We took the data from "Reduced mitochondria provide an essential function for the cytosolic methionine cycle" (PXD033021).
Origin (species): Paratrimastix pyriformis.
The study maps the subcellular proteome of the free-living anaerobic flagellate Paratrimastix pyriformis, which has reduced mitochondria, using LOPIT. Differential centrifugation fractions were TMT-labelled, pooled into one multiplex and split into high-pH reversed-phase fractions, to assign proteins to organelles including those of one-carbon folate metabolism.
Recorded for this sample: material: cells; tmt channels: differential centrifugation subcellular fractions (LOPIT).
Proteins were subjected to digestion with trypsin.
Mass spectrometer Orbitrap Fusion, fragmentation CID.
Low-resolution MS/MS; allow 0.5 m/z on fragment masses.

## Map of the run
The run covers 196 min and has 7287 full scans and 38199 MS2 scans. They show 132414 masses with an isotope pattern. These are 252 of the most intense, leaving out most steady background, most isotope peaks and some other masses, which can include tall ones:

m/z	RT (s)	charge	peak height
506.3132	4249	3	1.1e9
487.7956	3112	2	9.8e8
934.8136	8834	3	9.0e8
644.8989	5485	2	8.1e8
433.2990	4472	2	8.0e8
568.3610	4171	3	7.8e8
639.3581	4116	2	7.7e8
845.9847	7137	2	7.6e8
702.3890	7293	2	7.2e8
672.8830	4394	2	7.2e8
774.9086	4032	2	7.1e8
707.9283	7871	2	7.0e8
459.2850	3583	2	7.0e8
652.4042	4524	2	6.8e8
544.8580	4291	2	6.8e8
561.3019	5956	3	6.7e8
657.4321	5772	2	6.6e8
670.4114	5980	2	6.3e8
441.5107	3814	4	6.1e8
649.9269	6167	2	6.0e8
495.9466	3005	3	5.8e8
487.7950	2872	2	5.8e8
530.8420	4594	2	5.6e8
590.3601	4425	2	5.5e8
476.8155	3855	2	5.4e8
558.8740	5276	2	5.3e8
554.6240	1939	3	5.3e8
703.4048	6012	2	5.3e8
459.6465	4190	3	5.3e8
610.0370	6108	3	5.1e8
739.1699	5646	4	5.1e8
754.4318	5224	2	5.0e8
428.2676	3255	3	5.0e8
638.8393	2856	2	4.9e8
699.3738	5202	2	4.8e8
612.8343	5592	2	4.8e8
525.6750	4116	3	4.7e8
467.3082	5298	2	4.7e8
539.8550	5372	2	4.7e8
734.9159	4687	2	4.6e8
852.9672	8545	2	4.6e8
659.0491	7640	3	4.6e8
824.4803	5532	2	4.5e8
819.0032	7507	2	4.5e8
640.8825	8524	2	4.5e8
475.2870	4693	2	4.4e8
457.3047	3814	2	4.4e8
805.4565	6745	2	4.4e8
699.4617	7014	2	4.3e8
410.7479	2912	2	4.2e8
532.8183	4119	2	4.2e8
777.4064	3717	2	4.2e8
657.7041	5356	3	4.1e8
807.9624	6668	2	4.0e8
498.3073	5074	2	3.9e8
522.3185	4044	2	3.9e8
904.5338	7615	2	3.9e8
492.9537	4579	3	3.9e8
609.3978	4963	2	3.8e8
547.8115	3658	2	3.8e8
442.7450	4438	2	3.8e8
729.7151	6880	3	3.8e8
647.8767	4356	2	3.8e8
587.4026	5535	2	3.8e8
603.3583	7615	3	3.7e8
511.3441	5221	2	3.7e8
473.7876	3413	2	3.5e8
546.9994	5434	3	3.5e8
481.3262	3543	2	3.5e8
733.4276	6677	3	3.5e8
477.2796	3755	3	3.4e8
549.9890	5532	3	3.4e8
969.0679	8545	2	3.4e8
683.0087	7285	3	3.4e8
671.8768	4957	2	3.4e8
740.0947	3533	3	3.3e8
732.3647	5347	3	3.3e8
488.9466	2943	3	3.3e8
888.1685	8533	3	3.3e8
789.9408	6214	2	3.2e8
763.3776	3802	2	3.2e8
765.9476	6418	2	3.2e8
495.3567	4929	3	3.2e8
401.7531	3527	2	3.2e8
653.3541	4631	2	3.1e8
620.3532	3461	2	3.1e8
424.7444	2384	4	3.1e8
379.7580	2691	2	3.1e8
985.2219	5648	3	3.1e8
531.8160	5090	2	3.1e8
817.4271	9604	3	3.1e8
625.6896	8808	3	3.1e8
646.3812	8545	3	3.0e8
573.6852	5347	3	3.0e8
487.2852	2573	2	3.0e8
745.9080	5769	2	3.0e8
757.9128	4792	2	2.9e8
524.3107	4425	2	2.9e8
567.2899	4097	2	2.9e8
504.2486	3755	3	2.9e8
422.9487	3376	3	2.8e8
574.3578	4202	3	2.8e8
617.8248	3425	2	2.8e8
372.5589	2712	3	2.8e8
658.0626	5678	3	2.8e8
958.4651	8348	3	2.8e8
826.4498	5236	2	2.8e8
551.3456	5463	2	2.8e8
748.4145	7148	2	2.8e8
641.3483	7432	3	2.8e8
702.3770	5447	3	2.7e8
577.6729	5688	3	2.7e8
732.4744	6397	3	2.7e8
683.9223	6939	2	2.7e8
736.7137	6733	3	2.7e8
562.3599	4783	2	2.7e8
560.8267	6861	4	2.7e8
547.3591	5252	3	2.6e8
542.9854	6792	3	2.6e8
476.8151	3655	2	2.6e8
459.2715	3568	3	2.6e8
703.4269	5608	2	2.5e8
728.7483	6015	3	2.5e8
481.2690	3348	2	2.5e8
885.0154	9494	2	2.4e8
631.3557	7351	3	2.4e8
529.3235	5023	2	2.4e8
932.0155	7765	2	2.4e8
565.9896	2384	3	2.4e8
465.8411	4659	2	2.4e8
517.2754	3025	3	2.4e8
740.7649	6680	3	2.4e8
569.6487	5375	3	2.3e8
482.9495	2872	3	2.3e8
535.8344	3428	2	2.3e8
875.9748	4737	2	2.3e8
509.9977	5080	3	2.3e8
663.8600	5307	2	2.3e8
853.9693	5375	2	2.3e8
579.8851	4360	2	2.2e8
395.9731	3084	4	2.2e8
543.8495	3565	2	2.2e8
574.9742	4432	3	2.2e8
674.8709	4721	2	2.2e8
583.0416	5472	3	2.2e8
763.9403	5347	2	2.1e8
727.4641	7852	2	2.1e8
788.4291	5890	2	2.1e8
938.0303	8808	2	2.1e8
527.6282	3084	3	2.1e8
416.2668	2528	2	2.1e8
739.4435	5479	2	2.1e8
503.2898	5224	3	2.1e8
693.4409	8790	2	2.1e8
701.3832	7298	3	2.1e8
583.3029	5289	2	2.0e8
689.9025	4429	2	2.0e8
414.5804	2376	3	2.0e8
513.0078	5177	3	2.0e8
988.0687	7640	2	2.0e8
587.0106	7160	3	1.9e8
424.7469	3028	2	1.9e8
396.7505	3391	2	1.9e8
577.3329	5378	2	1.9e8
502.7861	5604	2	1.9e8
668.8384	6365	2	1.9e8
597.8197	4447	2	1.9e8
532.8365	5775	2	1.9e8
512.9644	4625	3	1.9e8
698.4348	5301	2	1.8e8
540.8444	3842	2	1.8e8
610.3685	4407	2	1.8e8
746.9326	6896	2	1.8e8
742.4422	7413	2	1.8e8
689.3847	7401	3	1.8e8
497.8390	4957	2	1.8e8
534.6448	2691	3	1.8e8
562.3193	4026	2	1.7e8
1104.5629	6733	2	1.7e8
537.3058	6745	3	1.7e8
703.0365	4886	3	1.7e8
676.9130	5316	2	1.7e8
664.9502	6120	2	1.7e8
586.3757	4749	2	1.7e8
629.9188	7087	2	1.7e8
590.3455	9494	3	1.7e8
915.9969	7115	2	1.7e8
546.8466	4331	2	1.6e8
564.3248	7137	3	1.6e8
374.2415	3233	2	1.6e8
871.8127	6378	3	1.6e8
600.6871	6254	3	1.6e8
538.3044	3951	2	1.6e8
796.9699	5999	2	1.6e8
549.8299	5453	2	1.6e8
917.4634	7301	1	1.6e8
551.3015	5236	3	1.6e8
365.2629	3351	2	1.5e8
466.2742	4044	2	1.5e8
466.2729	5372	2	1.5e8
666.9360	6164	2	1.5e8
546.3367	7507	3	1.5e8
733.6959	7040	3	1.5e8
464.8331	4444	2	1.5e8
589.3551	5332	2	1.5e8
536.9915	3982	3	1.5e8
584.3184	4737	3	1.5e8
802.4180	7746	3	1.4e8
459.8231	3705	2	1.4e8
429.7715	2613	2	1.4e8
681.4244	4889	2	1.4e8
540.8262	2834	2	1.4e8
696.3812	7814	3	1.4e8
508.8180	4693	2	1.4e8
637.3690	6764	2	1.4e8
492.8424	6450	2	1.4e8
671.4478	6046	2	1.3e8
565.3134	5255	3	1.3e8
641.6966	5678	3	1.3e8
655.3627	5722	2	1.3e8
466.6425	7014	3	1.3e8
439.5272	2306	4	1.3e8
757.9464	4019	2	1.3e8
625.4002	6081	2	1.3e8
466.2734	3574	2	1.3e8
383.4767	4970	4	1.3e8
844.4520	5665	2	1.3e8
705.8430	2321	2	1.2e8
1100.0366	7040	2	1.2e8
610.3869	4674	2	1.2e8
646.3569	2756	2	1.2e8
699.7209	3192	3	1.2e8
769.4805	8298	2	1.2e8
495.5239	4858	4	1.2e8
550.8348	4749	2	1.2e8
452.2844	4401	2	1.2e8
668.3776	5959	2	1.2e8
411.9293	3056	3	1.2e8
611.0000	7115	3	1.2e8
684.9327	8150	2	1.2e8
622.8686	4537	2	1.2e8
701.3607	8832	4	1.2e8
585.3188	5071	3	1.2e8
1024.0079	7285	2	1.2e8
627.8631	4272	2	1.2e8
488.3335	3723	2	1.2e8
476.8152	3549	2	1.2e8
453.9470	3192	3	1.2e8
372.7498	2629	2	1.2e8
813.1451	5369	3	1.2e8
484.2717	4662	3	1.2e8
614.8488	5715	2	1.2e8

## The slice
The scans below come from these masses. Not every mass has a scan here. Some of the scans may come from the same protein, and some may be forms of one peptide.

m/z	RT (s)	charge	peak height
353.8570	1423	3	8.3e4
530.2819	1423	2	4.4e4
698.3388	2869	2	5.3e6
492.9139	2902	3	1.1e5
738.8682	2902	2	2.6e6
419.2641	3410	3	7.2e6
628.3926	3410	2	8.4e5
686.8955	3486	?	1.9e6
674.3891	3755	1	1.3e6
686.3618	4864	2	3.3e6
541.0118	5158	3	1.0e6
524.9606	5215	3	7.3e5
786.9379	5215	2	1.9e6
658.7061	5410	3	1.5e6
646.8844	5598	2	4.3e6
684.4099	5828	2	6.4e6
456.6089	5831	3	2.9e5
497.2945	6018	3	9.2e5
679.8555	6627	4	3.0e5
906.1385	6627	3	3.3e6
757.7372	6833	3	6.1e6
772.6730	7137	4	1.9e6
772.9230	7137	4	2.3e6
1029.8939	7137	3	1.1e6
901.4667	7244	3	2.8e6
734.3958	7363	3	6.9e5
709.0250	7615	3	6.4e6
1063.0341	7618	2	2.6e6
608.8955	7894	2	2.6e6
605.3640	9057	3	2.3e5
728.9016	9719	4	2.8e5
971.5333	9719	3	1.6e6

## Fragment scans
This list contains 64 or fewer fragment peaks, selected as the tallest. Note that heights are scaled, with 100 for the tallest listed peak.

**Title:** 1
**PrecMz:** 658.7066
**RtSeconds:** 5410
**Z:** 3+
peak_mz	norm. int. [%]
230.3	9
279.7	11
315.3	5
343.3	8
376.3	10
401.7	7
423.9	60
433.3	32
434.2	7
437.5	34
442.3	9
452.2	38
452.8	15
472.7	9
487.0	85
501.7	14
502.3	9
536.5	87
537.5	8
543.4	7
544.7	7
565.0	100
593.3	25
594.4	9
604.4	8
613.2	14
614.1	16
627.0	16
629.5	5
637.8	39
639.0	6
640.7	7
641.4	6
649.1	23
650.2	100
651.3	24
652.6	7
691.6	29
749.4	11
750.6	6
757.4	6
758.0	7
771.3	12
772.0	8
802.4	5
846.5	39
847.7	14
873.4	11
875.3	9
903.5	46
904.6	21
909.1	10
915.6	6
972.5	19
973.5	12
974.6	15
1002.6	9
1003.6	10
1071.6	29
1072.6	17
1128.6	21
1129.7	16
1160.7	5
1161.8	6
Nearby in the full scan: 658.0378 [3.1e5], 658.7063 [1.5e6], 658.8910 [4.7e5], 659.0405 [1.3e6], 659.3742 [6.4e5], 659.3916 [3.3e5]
Marked peaks:
565.0: b9^2+
650.2: y4
536.5: b8^2+
487.0: b7^2+
423.9: y6^2+
903.5: y7
846.5: y6
452.2: y7^2+
437.5: b6^2+
433.3: y2
1071.6: b8
691.6: b12^2+
593.3: y3
651.3: y4 13C
1128.6: b9
904.6: y7 13C
972.5: b7
1072.6: b8 13C
1129.7: b9 13C
501.7: y8^2+
847.7: y6 13C
973.5: b7 13C
771.3: b13^2+
279.7: b3^2+
749.4: y5
873.4: b6
376.3: y1
1002.6: y8
594.4: y3 13C
604.4: b10-H2O^2+
401.7: b5^2+
434.2: y2 13C
757.4: y13-H2O^2+
802.4: b5
Candidate peptides:
#1 [TMT6plex]-RGDLMAVVGPVGC[Carbamidomethyl]GK[TMT6plex]: very high, 99%
Source protein: Multidrug resistance-associated protein (PAPYR_4396, A0ABQ8UQM7)

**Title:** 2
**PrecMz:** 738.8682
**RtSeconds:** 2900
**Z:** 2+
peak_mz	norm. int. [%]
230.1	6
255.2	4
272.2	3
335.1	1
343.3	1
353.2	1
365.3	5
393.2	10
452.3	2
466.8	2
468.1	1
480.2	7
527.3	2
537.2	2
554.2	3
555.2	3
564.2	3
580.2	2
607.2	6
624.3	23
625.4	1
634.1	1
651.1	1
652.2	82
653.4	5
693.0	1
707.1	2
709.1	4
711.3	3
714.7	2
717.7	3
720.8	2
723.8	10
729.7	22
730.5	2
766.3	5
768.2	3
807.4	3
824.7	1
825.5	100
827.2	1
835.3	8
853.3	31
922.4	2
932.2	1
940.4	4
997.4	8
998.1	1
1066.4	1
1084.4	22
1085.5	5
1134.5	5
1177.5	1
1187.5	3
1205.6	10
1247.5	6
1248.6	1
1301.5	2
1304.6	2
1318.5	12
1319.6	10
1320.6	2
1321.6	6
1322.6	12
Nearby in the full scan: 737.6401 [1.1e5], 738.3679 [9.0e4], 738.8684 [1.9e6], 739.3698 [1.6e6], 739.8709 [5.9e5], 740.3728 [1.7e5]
Marked peaks:
825.5: y9
652.2: b4
853.3: b7
624.3: y6 or a4
729.7: p-H2O^2+
1084.4: y12
1205.6: b11
393.2: b1
997.4: y11
835.3: b7-H2O
480.2: b2
607.2: y6-NH3
1134.5: b10
766.3: b6
365.3: a1
1085.5: y12 13C
255.2: y2-NH3
940.4: y10
711.3: y7
272.2: y2
807.4: y9-H2O
1187.5: b11-H2O
768.2: y8
537.2: b3
527.3: y5
Candidate peptides:
#1 [TMT6plex]-YSGDGGSPPSAPR: very high, 99%
Source protein: Multidrug resistance-associated protein (PAPYR_4396, A0ABQ8UQM7)

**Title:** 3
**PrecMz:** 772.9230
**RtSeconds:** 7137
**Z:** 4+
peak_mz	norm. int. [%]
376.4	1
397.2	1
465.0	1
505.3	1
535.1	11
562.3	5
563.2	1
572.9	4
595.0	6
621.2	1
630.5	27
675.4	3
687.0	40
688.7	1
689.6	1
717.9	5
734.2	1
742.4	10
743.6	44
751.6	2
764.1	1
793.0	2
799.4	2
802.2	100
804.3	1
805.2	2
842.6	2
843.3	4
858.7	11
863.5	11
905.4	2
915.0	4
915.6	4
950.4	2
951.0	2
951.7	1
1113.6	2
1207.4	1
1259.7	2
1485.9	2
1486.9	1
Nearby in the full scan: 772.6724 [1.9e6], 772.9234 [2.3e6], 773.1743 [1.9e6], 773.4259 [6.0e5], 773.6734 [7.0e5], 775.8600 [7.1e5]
Marked peaks:
802.2: y11^2+
743.6: b11^2+
687.0: b10^2+
630.5: b9^2+
858.7: y12^2+
863.5: b5
535.1: y11^3+
742.4: y17^3+
595.0: b8^2+
562.3: y3
717.9: y9^2+
572.9: y12^3+
915.0: y13^2+
675.4: y4
951.0: y14^2+
1113.6: y17^2+
1259.7: b9
793.0: y11-H2O^2+
563.2: y3 13C
Candidate peptides:
#1 [TMT6plex]-AC[Carbamidomethyl]C[Carbamidomethyl]LEPDIAILPAGDK[TMT6plex]TEIGEK[TMT6plex] with an M+1 precursor: very high, 99%
Source protein: Multidrug resistance-associated protein (PAPYR_4396, A0ABQ8UQM7)

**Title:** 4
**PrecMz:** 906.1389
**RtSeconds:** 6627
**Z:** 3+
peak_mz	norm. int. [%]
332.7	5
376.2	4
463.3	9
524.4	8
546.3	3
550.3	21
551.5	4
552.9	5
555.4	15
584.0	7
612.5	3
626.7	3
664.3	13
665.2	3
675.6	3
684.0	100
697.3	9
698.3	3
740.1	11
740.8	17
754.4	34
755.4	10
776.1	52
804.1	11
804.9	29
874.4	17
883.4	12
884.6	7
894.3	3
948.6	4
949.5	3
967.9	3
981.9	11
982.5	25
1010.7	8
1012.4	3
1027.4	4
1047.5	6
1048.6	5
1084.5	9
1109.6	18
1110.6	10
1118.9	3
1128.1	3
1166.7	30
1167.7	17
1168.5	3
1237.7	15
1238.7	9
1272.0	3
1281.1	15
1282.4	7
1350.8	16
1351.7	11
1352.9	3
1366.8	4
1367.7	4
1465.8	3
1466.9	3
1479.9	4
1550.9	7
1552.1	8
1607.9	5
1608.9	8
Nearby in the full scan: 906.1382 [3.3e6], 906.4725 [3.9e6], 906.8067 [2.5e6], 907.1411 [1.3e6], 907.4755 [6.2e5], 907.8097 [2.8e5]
Marked peaks:
684.0: b10^2+
776.1: b12^2+
754.4: y5
1166.7: y9
804.9: b13^2+
550.3: y3
1109.6: y8
740.8: b11^2+
1167.7: y9 13C
1350.8: y11
555.4: y8^2+
1237.7: y10
664.3: b3
883.4: y6
1351.7: y11 13C
981.9: b16^2+
1110.6: y8 13C
755.4: y5 13C
697.3: y4
1238.7: y10 13C
1084.5: y19^2+ or b18^2+
463.3: y2
524.4: b7^2+
1010.7: b17^2+
1552.1: b12 13C
884.6: y6 13C
1550.9: b12
584.0: y9^2+
1047.5: b7
332.7: b3^2+
1607.9: b13
552.9: b8^2+
1366.8: b10
1367.7: b10 13C
948.6: b6
1479.9: b11
376.2: y1
1012.4: y7
665.2: b3 13C
1466.9: y12 13C
698.3: y4 13C
1465.8: y12
Candidate peptides:
#1 [TMT6plex]-YRDQGVVGFDLAGPEEGFSSK[TMT6plex]: very high, 99%
Source protein: adenosine deaminase (PAPYR_4924, A0ABQ8UL16)

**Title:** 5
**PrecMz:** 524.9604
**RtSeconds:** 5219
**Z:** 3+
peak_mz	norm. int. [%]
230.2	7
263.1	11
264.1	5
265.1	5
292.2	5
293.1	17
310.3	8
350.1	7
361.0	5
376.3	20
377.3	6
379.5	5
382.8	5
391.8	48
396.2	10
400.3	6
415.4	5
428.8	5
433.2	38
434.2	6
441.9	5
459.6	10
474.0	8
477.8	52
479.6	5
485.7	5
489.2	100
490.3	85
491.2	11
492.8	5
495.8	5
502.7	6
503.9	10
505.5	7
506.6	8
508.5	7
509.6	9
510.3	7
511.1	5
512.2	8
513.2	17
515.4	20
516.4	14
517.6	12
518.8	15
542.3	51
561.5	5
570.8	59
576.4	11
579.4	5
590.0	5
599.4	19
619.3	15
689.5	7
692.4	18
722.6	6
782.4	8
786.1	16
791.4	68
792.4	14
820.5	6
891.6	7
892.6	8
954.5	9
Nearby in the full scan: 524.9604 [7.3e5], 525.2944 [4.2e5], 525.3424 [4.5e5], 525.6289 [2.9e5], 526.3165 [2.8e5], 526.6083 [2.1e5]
Marked peaks:
490.3: y3
791.4: b5
570.8: b8^2+
477.8: b6^2+
542.3: b7^2+
391.8: y5^2+
433.2: y2
376.3: y1
599.4: b9^2+
692.4: b4
619.3: y4
792.4: b5 13C
491.2: y3 13C
396.2: b5^2+
954.5: b6
782.4: y5
434.2: y2 13C
377.3: y1 13C
Candidate peptides:
#1 [TMT6plex]-GEYLVYEGGK[TMT6plex]: very high, 99%
Source protein: Uncharacterized protein (PAPYR_1529, A0ABQ8UYL8)

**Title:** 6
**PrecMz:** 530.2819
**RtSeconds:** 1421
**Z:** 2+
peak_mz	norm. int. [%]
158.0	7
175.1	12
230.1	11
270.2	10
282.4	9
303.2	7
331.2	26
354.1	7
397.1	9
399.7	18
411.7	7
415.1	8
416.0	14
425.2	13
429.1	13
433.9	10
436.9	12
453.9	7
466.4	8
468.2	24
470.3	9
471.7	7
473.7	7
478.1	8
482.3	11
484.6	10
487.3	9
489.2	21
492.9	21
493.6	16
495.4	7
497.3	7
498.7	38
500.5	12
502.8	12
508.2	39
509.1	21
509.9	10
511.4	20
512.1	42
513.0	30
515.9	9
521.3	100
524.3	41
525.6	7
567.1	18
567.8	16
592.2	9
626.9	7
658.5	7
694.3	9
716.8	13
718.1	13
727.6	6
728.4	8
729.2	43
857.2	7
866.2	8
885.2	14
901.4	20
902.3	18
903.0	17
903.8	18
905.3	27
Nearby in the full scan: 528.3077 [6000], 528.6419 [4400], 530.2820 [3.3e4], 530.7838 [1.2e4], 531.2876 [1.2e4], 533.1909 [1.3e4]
Marked peaks:
521.3: p-H2O^2+
729.2: y6
331.2: b1
468.2: b2
492.9: y4
567.1: b3
885.2: b6
175.1: y1
592.2: y5
158.0: y1-NH3
303.2: a1
Candidate peptides:
#1 [TMT6plex]-THVC[Carbamidomethyl]ASR: very high, 98%
Source protein: G domain-containing protein (PAPYR_382, A0ABQ8UYD6)

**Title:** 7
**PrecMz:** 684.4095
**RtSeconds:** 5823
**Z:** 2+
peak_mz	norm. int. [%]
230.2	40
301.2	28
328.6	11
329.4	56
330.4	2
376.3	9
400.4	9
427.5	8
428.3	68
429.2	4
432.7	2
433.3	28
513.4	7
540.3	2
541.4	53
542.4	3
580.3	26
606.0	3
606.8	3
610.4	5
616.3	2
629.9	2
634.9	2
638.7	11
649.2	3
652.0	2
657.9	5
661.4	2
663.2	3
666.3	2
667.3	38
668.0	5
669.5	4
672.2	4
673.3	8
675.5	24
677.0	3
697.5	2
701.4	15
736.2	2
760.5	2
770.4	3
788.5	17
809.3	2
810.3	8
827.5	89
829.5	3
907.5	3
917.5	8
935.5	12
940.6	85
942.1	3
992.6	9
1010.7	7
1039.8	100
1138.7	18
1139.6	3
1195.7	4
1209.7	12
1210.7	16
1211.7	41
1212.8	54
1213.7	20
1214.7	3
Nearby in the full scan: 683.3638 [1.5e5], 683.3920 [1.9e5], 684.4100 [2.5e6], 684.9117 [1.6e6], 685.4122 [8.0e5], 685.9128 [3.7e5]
Marked peaks:
1039.8: y7
827.5: y5
940.6: y6
428.3: b2
329.4: b1
541.4: b3
667.3: y4
433.3: y2
301.2: a1
580.3: y3
675.5: p-H2O^2+
788.5: b5
701.4: b4
935.5: b6
376.3: y1
992.6: b7
400.4: a2
917.5: b6-H2O
513.4: a3
429.2: b2 13C
907.5: a6
770.4: b5-H2O
542.4: b3 13C
760.5: a5
Candidate peptides:
#1 [TMT6plex]-VVIC[Carbamidomethyl]SFGK[TMT6plex]: very high, 99%
Source protein: adenosine deaminase (PAPYR_4924, A0ABQ8UL16)

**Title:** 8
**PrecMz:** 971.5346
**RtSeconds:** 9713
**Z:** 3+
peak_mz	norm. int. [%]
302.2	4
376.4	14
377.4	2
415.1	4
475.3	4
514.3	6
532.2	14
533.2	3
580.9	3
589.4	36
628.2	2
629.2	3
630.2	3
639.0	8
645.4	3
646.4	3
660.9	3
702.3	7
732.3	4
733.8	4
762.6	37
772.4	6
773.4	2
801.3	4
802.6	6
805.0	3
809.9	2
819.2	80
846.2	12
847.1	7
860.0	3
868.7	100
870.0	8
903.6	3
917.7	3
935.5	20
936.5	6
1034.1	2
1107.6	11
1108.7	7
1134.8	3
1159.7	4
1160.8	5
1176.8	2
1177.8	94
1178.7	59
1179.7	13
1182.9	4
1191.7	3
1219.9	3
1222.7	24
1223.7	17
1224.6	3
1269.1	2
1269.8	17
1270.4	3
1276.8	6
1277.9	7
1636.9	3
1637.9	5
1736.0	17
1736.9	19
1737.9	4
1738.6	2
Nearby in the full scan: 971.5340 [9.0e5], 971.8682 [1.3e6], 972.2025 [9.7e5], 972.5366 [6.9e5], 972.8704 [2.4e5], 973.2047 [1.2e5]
Marked peaks:
868.7: b14^2+
1177.8: y9
819.2: b13^2+
1178.7: y9 13C
762.6: b12^2+
589.4: y9^2+
1222.7: b9
935.5: b6
1736.9: b14 13C
1223.7: b9 13C
1736.0: b14
376.4: y1
846.2: y14^2+
1107.6: b8
639.0: y10^2+
1108.7: b8 13C
936.5: b6 13C
772.4: b5
514.3: y3-H2O
1276.8: y10
1159.7: y9-H2O
475.3: y2
1134.8: b19^2+
903.6: y15^2+
645.4: y4
1636.9: b13
377.4: y1 13C
773.4: b5 13C
1034.1: b17^2+
Candidate peptides:
#1 [TMT6plex]-SVQDLYTADPFGLVPYANSLGVK[TMT6plex]: very high, 99%
Source protein: G domain-containing protein (PAPYR_382, A0ABQ8UYD6)

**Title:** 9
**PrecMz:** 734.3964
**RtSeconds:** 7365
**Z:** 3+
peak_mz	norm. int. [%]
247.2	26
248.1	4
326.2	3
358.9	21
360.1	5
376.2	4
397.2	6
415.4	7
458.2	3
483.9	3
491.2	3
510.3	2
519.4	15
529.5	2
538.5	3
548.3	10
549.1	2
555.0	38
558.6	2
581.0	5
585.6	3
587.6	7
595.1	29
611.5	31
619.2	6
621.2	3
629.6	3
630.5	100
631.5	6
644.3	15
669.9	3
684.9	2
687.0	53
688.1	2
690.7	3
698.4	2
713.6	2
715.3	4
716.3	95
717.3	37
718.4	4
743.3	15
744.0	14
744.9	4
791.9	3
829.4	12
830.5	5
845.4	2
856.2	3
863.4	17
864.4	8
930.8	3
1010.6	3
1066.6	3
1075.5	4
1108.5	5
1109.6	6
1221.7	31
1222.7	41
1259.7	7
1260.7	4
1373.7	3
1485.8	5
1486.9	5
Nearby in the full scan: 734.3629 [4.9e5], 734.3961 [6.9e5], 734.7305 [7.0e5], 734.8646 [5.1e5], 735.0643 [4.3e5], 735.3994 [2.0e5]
Marked peaks:
630.5: b9^2+
716.3: y5
687.0: b10^2+
555.0: y9-H2O^2+
717.3: y5 13C
595.1: b8^2+
358.9: y5^2+
863.4: b5
743.3: b11^2+
829.4: y6
548.3: y3
864.4: b5 13C
1259.7: b9
1109.6: y9-NH3
619.2: y4
830.5: y6 13C
1485.8: b11
1486.9: b11 13C
1260.7: b9 13C
1075.5: b7
376.2: y1
669.9: y11^2+
491.2: y2
621.2: b3
791.9: b12^2+
845.4: b5-H2O
698.4: y5-H2O
549.1: y3 13C
Candidate peptides:
#1 [TMT6plex]-AC[Carbamidomethyl]C[Carbamidomethyl]LEPDIAILPAGDK[TMT6plex]: very high, 99%
Source protein: Multidrug resistance-associated protein (PAPYR_4396, A0ABQ8UQM7)

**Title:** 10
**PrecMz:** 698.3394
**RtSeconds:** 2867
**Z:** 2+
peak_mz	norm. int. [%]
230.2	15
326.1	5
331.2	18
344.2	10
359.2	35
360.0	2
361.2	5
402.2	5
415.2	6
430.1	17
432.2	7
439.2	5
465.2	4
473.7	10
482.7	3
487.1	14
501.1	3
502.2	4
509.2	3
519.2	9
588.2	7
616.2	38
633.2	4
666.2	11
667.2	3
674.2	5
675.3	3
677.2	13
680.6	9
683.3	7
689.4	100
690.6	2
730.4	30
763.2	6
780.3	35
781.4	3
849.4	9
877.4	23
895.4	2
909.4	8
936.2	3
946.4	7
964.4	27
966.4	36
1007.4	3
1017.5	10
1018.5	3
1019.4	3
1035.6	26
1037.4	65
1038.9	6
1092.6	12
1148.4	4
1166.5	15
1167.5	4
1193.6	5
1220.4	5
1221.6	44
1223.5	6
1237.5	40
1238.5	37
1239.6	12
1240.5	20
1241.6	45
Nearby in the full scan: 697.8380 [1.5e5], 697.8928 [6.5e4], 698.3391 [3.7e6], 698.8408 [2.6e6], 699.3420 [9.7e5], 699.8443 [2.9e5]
Marked peaks:
689.4: p-H2O^2+
1037.4: y10
1221.6: b10
616.2: b4
966.4: y9
780.3: y7
359.2: b1
730.4: b5
964.4: b7
1035.6: b8
877.4: b6
331.2: a1
430.1: b2
487.1: b3
1092.6: b9
666.2: y6
1017.5: b8-H2O
344.2: y3-NH3
849.4: a6
519.2: y5
909.4: y8
588.2: a4
946.4: b7-H2O
432.2: y4
763.2: y7-NH3
415.2: y4-NH3
1193.6: a10
361.2: y3
402.2: a2
502.2: y5-NH3
667.2: y6 13C
1019.4: y10-H2O
781.4: y7 13C
501.1: y5-H2O
Candidate peptides:
#1 [TMT6plex]-EAGENFSAGER: very high, 99%
Source protein: Multidrug resistance-associated protein (PAPYR_4396, A0ABQ8UQM7)

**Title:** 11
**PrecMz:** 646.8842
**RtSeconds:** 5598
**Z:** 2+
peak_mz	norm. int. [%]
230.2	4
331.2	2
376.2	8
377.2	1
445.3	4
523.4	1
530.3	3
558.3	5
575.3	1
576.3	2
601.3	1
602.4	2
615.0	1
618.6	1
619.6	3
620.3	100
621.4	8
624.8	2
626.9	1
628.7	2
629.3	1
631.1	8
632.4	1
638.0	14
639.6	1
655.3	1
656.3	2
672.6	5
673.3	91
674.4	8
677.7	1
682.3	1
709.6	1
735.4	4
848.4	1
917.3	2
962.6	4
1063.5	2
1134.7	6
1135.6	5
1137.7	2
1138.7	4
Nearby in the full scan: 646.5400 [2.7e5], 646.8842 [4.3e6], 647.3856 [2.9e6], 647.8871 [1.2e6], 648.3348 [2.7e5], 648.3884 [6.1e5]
Marked peaks:
620.3: y3
673.3: b4
638.0: p-H2O^2+
674.4: b4 13C
376.2: y1
621.4: y3 13C
558.3: b3
735.4: y4
445.3: b2
962.6: y6
530.3: a3
331.2: b1
602.4: y3-H2O
655.3: b4-H2O
377.2: y1 13C
Candidate peptides:
#1 [TMT6plex]-TNLDPFK[TMT6plex]: very high, 99%
Source protein: Multidrug resistance-associated protein (PAPYR_4396, A0ABQ8UQM7)

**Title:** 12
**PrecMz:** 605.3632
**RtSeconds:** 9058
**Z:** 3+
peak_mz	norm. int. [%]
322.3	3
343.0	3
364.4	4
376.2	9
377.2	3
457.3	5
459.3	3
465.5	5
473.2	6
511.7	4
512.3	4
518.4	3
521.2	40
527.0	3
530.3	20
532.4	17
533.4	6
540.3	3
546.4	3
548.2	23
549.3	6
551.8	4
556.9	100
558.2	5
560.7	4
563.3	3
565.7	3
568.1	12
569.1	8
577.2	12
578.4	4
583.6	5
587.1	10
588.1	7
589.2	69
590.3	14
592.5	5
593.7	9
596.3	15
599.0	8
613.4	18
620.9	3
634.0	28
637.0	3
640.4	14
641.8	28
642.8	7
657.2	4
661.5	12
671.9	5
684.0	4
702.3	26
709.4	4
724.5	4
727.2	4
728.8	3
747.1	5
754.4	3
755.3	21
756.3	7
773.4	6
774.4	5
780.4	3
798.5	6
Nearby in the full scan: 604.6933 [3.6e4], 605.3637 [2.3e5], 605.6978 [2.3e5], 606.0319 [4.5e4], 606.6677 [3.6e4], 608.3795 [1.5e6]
Marked peaks:
556.9: y10-H2O^2+
521.2: b8^2+
634.0: b10^2+
548.2: y4
755.3: b5
530.3: y9^2+ or y4-H2O
661.5: y5
577.2: b9^2+
587.1: b3
756.3: b5 13C
549.3: y4 13C
Candidate peptides:
#1 [TMT6plex]-FLPPAPTSLLPIYR: very low, 35%
#2 something else: moderate, 65%
Source protein: Calponin-homology (CH) domain-containing protein (PAPYR_215, A0ABQ8UVR9), if the peptide is right

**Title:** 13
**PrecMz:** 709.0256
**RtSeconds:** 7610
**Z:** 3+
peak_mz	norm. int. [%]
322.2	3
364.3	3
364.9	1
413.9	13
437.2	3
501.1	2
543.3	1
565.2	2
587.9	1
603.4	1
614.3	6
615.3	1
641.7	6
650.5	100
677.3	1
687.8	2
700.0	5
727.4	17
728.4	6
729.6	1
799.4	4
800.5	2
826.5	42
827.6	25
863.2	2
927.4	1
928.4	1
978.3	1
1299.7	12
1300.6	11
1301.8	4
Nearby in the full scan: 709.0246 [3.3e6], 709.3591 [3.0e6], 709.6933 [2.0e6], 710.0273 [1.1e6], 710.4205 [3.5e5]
Marked peaks:
650.5: y10^2+
826.5: b6
827.6: b6 13C
727.4: b5
413.9: b6^2+
1299.7: y10
1300.6: y10 13C
614.3: b4
728.4: b5 13C
700.0: y11^2+
799.4: y6
364.3: b5^2+
322.2: y2
437.2: y3
800.5: y6 13C
615.3: b4 13C
543.3: b3
927.4: y7
Candidate peptides:
#1 [TMT6plex]-EALALVPDC[Carbamidomethyl]QSFQDFR: very high, 99%
Source protein: adenosine deaminase (PAPYR_4924, A0ABQ8UL16)

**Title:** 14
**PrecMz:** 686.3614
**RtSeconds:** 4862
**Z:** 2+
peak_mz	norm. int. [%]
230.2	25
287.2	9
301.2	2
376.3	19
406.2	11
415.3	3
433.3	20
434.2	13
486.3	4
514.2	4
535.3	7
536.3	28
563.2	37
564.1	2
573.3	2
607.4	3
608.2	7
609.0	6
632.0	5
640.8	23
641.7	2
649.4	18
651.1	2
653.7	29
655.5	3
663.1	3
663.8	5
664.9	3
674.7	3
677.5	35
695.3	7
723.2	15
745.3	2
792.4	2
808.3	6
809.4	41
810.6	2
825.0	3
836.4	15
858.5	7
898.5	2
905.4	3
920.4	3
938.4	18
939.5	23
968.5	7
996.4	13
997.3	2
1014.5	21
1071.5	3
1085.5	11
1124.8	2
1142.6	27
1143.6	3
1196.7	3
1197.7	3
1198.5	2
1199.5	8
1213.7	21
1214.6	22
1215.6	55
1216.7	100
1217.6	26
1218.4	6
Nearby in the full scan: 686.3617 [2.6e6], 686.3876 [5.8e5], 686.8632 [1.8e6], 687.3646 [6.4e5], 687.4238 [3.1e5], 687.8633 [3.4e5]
Marked peaks:
809.4: y4
563.2: b3
677.5: p-H2O^2+
536.3: y2
376.3: y1
649.4: y3
938.4: y5
836.4: b5
723.2: b4
996.4: b6
434.2: b2
1085.5: y6
406.2: a2
287.2: b1
695.3: a4
968.5: a6
535.3: a3
920.4: y5-H2O
997.3: b6 13C
564.1: b3 13C
792.4: y4-NH3
Candidate peptides:
#1 [TMT6plex]-GFEC[Carbamidomethyl]LC[Carbamidomethyl]K[TMT6plex]: very high, 99%
Source protein: adenosine deaminase (PAPYR_4924, A0ABQ8UL16)

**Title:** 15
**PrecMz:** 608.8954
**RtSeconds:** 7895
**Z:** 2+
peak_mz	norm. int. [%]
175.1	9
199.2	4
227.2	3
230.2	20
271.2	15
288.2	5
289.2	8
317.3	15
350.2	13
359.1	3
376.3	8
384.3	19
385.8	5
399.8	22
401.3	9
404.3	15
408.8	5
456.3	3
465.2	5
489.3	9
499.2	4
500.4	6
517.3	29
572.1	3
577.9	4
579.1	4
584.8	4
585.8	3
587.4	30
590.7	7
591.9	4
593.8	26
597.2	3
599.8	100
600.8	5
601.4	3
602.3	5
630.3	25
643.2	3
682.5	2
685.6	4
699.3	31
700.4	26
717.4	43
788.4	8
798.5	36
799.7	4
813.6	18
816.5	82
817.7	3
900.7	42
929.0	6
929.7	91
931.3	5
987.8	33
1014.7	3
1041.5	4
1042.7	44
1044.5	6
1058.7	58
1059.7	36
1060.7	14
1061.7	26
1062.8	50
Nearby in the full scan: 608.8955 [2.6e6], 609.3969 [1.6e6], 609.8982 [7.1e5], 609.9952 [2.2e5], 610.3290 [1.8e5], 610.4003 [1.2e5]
Marked peaks:
599.8: p-H2O^2+
929.7: b7
816.5: b6
1042.7: b8
717.4: b5
900.7: y8
798.5: b6-H2O
587.4: y5
517.3: b3
630.3: b4
384.3: y3-NH3
813.6: y7
317.3: b1
404.3: b2
271.2: y2-NH3
489.3: a3
175.1: y1
401.3: y3
376.3: a2
289.2: a1
500.4: y4
288.2: y2
499.2: b3-H2O
682.5: y6-H2O
Candidate peptides:
#1 [TMT6plex]-SSLLSVLLR: very high, 99%
Source protein: Multidrug resistance-associated protein (PAPYR_4396, A0ABQ8UQM7)

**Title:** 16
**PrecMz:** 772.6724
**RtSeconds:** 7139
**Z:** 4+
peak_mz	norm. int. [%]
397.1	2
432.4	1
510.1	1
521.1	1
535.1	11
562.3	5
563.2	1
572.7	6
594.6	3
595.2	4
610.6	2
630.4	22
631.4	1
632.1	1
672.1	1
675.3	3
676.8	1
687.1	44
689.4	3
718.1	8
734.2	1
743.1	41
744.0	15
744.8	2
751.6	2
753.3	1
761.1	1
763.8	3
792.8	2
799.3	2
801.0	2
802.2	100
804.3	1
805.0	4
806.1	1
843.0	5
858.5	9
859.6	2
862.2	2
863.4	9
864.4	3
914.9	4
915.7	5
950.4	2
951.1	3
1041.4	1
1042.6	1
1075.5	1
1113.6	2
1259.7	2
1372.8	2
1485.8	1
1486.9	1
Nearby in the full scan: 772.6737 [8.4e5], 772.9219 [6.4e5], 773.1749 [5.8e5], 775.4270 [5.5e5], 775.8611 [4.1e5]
Relative to scan 9, the neutral mass is about 886.49 Da heavier. Recurring here: that scan's b5, b9^2+ and b10^2+. Shifted by that mass, divided by the ion's charge: scan 9's y5^2+ to 802.2 (y11^2+ here).
Marked peaks:
802.2: y11^2+
687.1: b10^2+
630.4: b9^2+
535.1: y11^3+
858.5: y12^2+
863.4: b5
718.1: y9^2+
572.7: y12^3+
562.3: y3
914.9: y13^2+
864.4: b5 13C
675.3: y4
689.4: y8^2+
610.6: y13^3+
563.2: y3 13C
Candidate peptides:
#1 [TMT6plex]-AC[Carbamidomethyl]C[Carbamidomethyl]LEPDIAILPAGDK[TMT6plex]TEIGEK[TMT6plex]: very high, 99%
Source protein: Multidrug resistance-associated protein (PAPYR_4396, A0ABQ8UQM7)

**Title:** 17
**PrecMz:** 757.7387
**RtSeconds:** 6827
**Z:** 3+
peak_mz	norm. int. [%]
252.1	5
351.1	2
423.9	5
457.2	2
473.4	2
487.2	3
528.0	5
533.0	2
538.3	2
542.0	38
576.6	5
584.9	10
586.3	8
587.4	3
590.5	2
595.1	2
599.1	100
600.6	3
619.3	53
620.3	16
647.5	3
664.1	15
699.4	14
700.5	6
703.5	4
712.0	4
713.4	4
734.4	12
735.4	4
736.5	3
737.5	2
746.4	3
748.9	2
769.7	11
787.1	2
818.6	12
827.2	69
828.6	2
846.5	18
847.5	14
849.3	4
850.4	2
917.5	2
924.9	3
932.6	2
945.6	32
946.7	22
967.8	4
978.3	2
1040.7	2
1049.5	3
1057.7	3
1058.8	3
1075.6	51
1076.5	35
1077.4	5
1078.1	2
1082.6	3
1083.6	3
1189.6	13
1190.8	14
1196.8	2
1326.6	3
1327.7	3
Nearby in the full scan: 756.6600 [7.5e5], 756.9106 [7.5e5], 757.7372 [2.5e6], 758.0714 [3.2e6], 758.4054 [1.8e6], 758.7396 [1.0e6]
Marked peaks:
599.1: b9^2+
827.2: b13^2+
619.3: y5
1075.6: y9
542.0: b8^2+
1076.5: y9 13C
945.6: b7
946.7: b7 13C
846.5: b6
620.3: y5 13C
664.1: y11^2+
699.4: b5
1189.6: y10
734.4: y6
818.6: b13-NH3^2+ or a6
769.7: b12^2+
586.3: b4
700.5: b5 13C
735.4: y6 13C
849.3: y7
712.0: b11^2+
713.4: y12^2+
587.4: b4 13C
1326.6: y11
1082.6: b8
1327.7: y11 13C
487.2: b3
647.5: b10^2+
1196.8: b9
828.6: b6-H2O
850.4: y7 13C
Candidate peptides:
#1 [TMT6plex]-SGLVLFVHNPEDDPIAYR: very high, 99%
Source protein: adenosine deaminase (PAPYR_4924, A0ABQ8UL16)

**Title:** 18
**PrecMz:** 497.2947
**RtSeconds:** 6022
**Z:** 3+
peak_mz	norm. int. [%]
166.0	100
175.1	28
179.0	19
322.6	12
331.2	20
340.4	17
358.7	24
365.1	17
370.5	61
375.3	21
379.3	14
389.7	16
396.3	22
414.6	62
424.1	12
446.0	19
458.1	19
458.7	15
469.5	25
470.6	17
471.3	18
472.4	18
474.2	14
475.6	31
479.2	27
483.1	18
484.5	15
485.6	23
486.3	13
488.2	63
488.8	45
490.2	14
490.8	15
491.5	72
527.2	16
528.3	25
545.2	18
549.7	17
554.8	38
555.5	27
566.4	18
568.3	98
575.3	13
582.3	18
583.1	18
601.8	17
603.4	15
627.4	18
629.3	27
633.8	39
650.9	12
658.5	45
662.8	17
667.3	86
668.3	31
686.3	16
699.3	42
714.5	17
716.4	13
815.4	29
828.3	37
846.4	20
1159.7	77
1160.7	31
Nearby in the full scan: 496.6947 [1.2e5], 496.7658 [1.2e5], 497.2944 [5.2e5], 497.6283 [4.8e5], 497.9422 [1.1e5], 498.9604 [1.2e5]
Marked peaks:
166.0: y2^2+
1159.7: b8
491.5: p-H2O^3+
414.6: b5-H2O^2+
658.5: b9^2+
699.3: b4
1160.7: b8 13C
175.1: y1
528.3: y4-NH3
396.3: y6^2+
331.2: y2
846.4: b5
446.0: y3
472.4: b2
545.2: y4
566.4: y9^2+
340.4: y8^3+
527.2: y4-H2O
424.1: b5^2+
322.6: y5^2+
Candidate peptides:
#1 [TMT6plex]-ELLNFVVDRR: high, 95%
Source protein: adenosine deaminase (PAPYR_4924, A0ABQ8UL16)

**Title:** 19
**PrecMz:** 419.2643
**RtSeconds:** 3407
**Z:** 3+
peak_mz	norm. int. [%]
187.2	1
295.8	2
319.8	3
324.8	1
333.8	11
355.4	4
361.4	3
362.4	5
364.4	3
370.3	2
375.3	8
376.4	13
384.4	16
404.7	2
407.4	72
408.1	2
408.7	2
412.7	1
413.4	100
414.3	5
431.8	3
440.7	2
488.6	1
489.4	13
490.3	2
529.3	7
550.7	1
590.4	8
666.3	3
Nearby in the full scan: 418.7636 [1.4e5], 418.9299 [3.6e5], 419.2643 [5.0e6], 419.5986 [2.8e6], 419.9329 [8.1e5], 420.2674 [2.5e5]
Marked peaks:
413.4: p-H2O^3+
384.4: b5^2+
489.4: y2
376.4: y1
333.8: b4^2+
590.4: y3
375.3: b5-H2O^2+
529.3: b3
414.3: b2
355.4: y4-H2O^2+
431.8: b6-H2O^2+
666.3: b4
364.4: y4^2+
490.3: y2 13C
Candidate peptides:
#1 [TMT6plex]-LADHTLK[TMT6plex]: very high, 99%
Source protein: adenosine deaminase (PAPYR_4924, A0ABQ8UL16)

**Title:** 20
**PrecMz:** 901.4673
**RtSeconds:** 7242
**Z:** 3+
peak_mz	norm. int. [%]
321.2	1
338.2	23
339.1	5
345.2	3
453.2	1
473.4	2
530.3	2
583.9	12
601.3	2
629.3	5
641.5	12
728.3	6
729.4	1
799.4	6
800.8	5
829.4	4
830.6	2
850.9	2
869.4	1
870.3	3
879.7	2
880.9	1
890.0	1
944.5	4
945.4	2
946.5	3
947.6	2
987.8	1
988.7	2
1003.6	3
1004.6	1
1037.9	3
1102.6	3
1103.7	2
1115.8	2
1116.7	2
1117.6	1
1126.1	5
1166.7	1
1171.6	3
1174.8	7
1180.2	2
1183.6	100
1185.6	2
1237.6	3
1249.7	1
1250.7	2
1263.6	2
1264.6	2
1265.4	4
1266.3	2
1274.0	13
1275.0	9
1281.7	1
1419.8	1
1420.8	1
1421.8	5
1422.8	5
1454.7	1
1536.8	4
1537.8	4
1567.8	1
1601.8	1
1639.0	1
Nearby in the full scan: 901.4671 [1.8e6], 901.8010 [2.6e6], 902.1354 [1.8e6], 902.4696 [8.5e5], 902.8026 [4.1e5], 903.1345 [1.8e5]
Marked peaks:
1183.6: b18^2+
338.2: y2
641.5: y8^2+
583.9: y7^2+
728.3: b5
799.4: b6
629.3: b4
800.8: y11^2+
1421.8: b12
1422.8: b12 13C
1537.8: b13 13C
1536.8: b13
1102.6: b9
1003.6: b8
946.5: b7
345.2: b1
1115.8: y18^2+
601.3: a4
530.3: b3
1103.7: b9 13C
947.6: b7 13C
1281.7: y8
729.4: b5 13C
1004.6: b8 13C
Candidate peptides:
#1 [TMT6plex]-DQGVVAFGVFGDDLNK[TMT6plex]EDYR: very high, 99%
Source protein: adenosine deaminase (PAPYR_4924, A0ABQ8UL16)

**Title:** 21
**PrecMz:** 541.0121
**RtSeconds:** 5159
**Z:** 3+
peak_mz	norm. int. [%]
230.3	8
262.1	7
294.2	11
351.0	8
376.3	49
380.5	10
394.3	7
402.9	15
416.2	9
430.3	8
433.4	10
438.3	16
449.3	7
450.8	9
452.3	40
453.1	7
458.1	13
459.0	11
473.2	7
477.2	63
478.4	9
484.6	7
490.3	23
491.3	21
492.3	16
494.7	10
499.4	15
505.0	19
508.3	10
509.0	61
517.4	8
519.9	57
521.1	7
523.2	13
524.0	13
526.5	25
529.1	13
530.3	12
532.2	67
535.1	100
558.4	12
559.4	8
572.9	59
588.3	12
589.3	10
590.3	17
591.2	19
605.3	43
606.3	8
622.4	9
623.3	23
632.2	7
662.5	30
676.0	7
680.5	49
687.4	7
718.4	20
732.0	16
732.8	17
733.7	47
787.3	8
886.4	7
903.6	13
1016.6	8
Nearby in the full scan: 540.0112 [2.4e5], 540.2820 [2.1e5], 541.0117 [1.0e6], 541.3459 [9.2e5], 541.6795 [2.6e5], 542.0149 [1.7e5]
Marked peaks:
535.1: p-H2O^3+
477.2: y2
509.0: b7^2+
572.9: b8^2+
376.3: y1
605.3: y3
452.3: b6^2+
623.3: b9^2+
718.4: y4
499.4: b2
402.9: b5^2+
903.6: b6
588.3: y3-NH3
450.8: y6-H2O^2+
478.4: y2 13C
1016.6: b7
606.3: y3 13C
886.4: b6-NH3
Candidate peptides:
#1 [TMT6plex]-RIFGTVLQTK[TMT6plex]: very high, 99%
Source protein: adenosine deaminase (PAPYR_4924, A0ABQ8UL16)

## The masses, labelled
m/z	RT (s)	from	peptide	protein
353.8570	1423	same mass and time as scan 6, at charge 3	[TMT6plex]-THVC[Carbamidomethyl]ASR	G domain-containing protein (A0ABQ8UYD6)
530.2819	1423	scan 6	[TMT6plex]-THVC[Carbamidomethyl]ASR	G domain-containing protein (A0ABQ8UYD6)
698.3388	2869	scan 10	[TMT6plex]-EAGENFSAGER	Multidrug resistance-associated protein (A0ABQ8UQM7)
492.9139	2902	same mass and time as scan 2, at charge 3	[TMT6plex]-YSGDGGSPPSAPR	Multidrug resistance-associated protein (A0ABQ8UQM7)
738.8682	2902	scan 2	[TMT6plex]-YSGDGGSPPSAPR	Multidrug resistance-associated protein (A0ABQ8UQM7)
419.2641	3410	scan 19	[TMT6plex]-LADHTLK[TMT6plex]	adenosine deaminase (A0ABQ8UL16)
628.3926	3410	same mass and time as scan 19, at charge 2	[TMT6plex]-LADHTLK[TMT6plex]	adenosine deaminase (A0ABQ8UL16)
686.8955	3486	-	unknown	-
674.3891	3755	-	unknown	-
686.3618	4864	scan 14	[TMT6plex]-GFEC[Carbamidomethyl]LC[Carbamidomethyl]K[TMT6plex]	adenosine deaminase (A0ABQ8UL16)
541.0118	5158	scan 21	[TMT6plex]-RIFGTVLQTK[TMT6plex]	adenosine deaminase (A0ABQ8UL16)
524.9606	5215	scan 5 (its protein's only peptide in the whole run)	[TMT6plex]-GEYLVYEGGK[TMT6plex]	Uncharacterized protein (A0ABQ8UYL8) (rests on one peptide)
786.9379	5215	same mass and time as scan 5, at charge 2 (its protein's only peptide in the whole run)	[TMT6plex]-GEYLVYEGGK[TMT6plex]	Uncharacterized protein (A0ABQ8UYL8) (rests on one peptide)
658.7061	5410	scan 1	[TMT6plex]-RGDLMAVVGPVGC[Carbamidomethyl]GK[TMT6plex]	Multidrug resistance-associated protein (A0ABQ8UQM7)
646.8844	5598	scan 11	[TMT6plex]-TNLDPFK[TMT6plex]	Multidrug resistance-associated protein (A0ABQ8UQM7)
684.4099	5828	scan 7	[TMT6plex]-VVIC[Carbamidomethyl]SFGK[TMT6plex]	adenosine deaminase (A0ABQ8UL16)
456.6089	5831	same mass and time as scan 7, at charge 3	[TMT6plex]-VVIC[Carbamidomethyl]SFGK[TMT6plex]	adenosine deaminase (A0ABQ8UL16)
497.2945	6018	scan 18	[TMT6plex]-ELLNFVVDRR	adenosine deaminase (A0ABQ8UL16)
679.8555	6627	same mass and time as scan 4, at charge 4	[TMT6plex]-YRDQGVVGFDLAGPEEGFSSK[TMT6plex]	adenosine deaminase (A0ABQ8UL16)
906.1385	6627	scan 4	[TMT6plex]-YRDQGVVGFDLAGPEEGFSSK[TMT6plex]	adenosine deaminase (A0ABQ8UL16)
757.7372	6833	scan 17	[TMT6plex]-SGLVLFVHNPEDDPIAYR	adenosine deaminase (A0ABQ8UL16)
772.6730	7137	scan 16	[TMT6plex]-AC[Carbamidomethyl]C[Carbamidomethyl]LEPDIAILPAGDK[TMT6plex]TEIGEK[TMT6plex]	Multidrug resistance-associated protein (A0ABQ8UQM7)
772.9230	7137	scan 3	[TMT6plex]-AC[Carbamidomethyl]C[Carbamidomethyl]LEPDIAILPAGDK[TMT6plex]TEIGEK[TMT6plex] with an M+1 precursor	Multidrug resistance-associated protein (A0ABQ8UQM7)
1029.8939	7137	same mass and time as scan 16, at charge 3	[TMT6plex]-AC[Carbamidomethyl]C[Carbamidomethyl]LEPDIAILPAGDK[TMT6plex]TEIGEK[TMT6plex]	Multidrug resistance-associated protein (A0ABQ8UQM7)
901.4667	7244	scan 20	[TMT6plex]-DQGVVAFGVFGDDLNK[TMT6plex]EDYR	adenosine deaminase (A0ABQ8UL16)
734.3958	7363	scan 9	[TMT6plex]-AC[Carbamidomethyl]C[Carbamidomethyl]LEPDIAILPAGDK[TMT6plex]	Multidrug resistance-associated protein (A0ABQ8UQM7)
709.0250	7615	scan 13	[TMT6plex]-EALALVPDC[Carbamidomethyl]QSFQDFR	adenosine deaminase (A0ABQ8UL16)
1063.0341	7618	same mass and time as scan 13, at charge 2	[TMT6plex]-EALALVPDC[Carbamidomethyl]QSFQDFR	adenosine deaminase (A0ABQ8UL16)
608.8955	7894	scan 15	[TMT6plex]-SSLLSVLLR	Multidrug resistance-associated protein (A0ABQ8UQM7)
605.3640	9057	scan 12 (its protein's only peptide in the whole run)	[TMT6plex]-FLPPAPTSLLPIYR (only a guess)	Calponin-homology (CH) domain-containing protein (A0ABQ8UVR9), if the peptide is right (rests on one peptide)
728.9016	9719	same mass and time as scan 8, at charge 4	[TMT6plex]-SVQDLYTADPFGLVPYANSLGVK[TMT6plex]	G domain-containing protein (A0ABQ8UYD6)
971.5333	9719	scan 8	[TMT6plex]-SVQDLYTADPFGLVPYANSLGVK[TMT6plex]	G domain-containing protein (A0ABQ8UYD6)

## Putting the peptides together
- Scans 1, 2, 3, 9, 10, 11, 15 and 16: 7 peptides of Multidrug resistance-associated protein (PAPYR_4396, A0ABQ8UQM7). These scans cover residues 495-509, 568-589, 771-783, 1262-1270, 1314-1320 and 1353-1363 of its 1485 residues.
- Scans 4, 7, 13, 14, 17, 18, 19, 20 and 21: 9 peptides of adenosine deaminase (PAPYR_4924, A0ABQ8UL16). These scans cover residues 174-194, 246-255, 477-492, 510-519, 547-553, 579-596, 607-626, 722-729 and 791-797 of its 885 residues.
- Scans 6 and 8: 2 peptides of G domain-containing protein (PAPYR_382, A0ABQ8UYD6). These scans cover residues 85-107 and 191-197 of its 507 residues.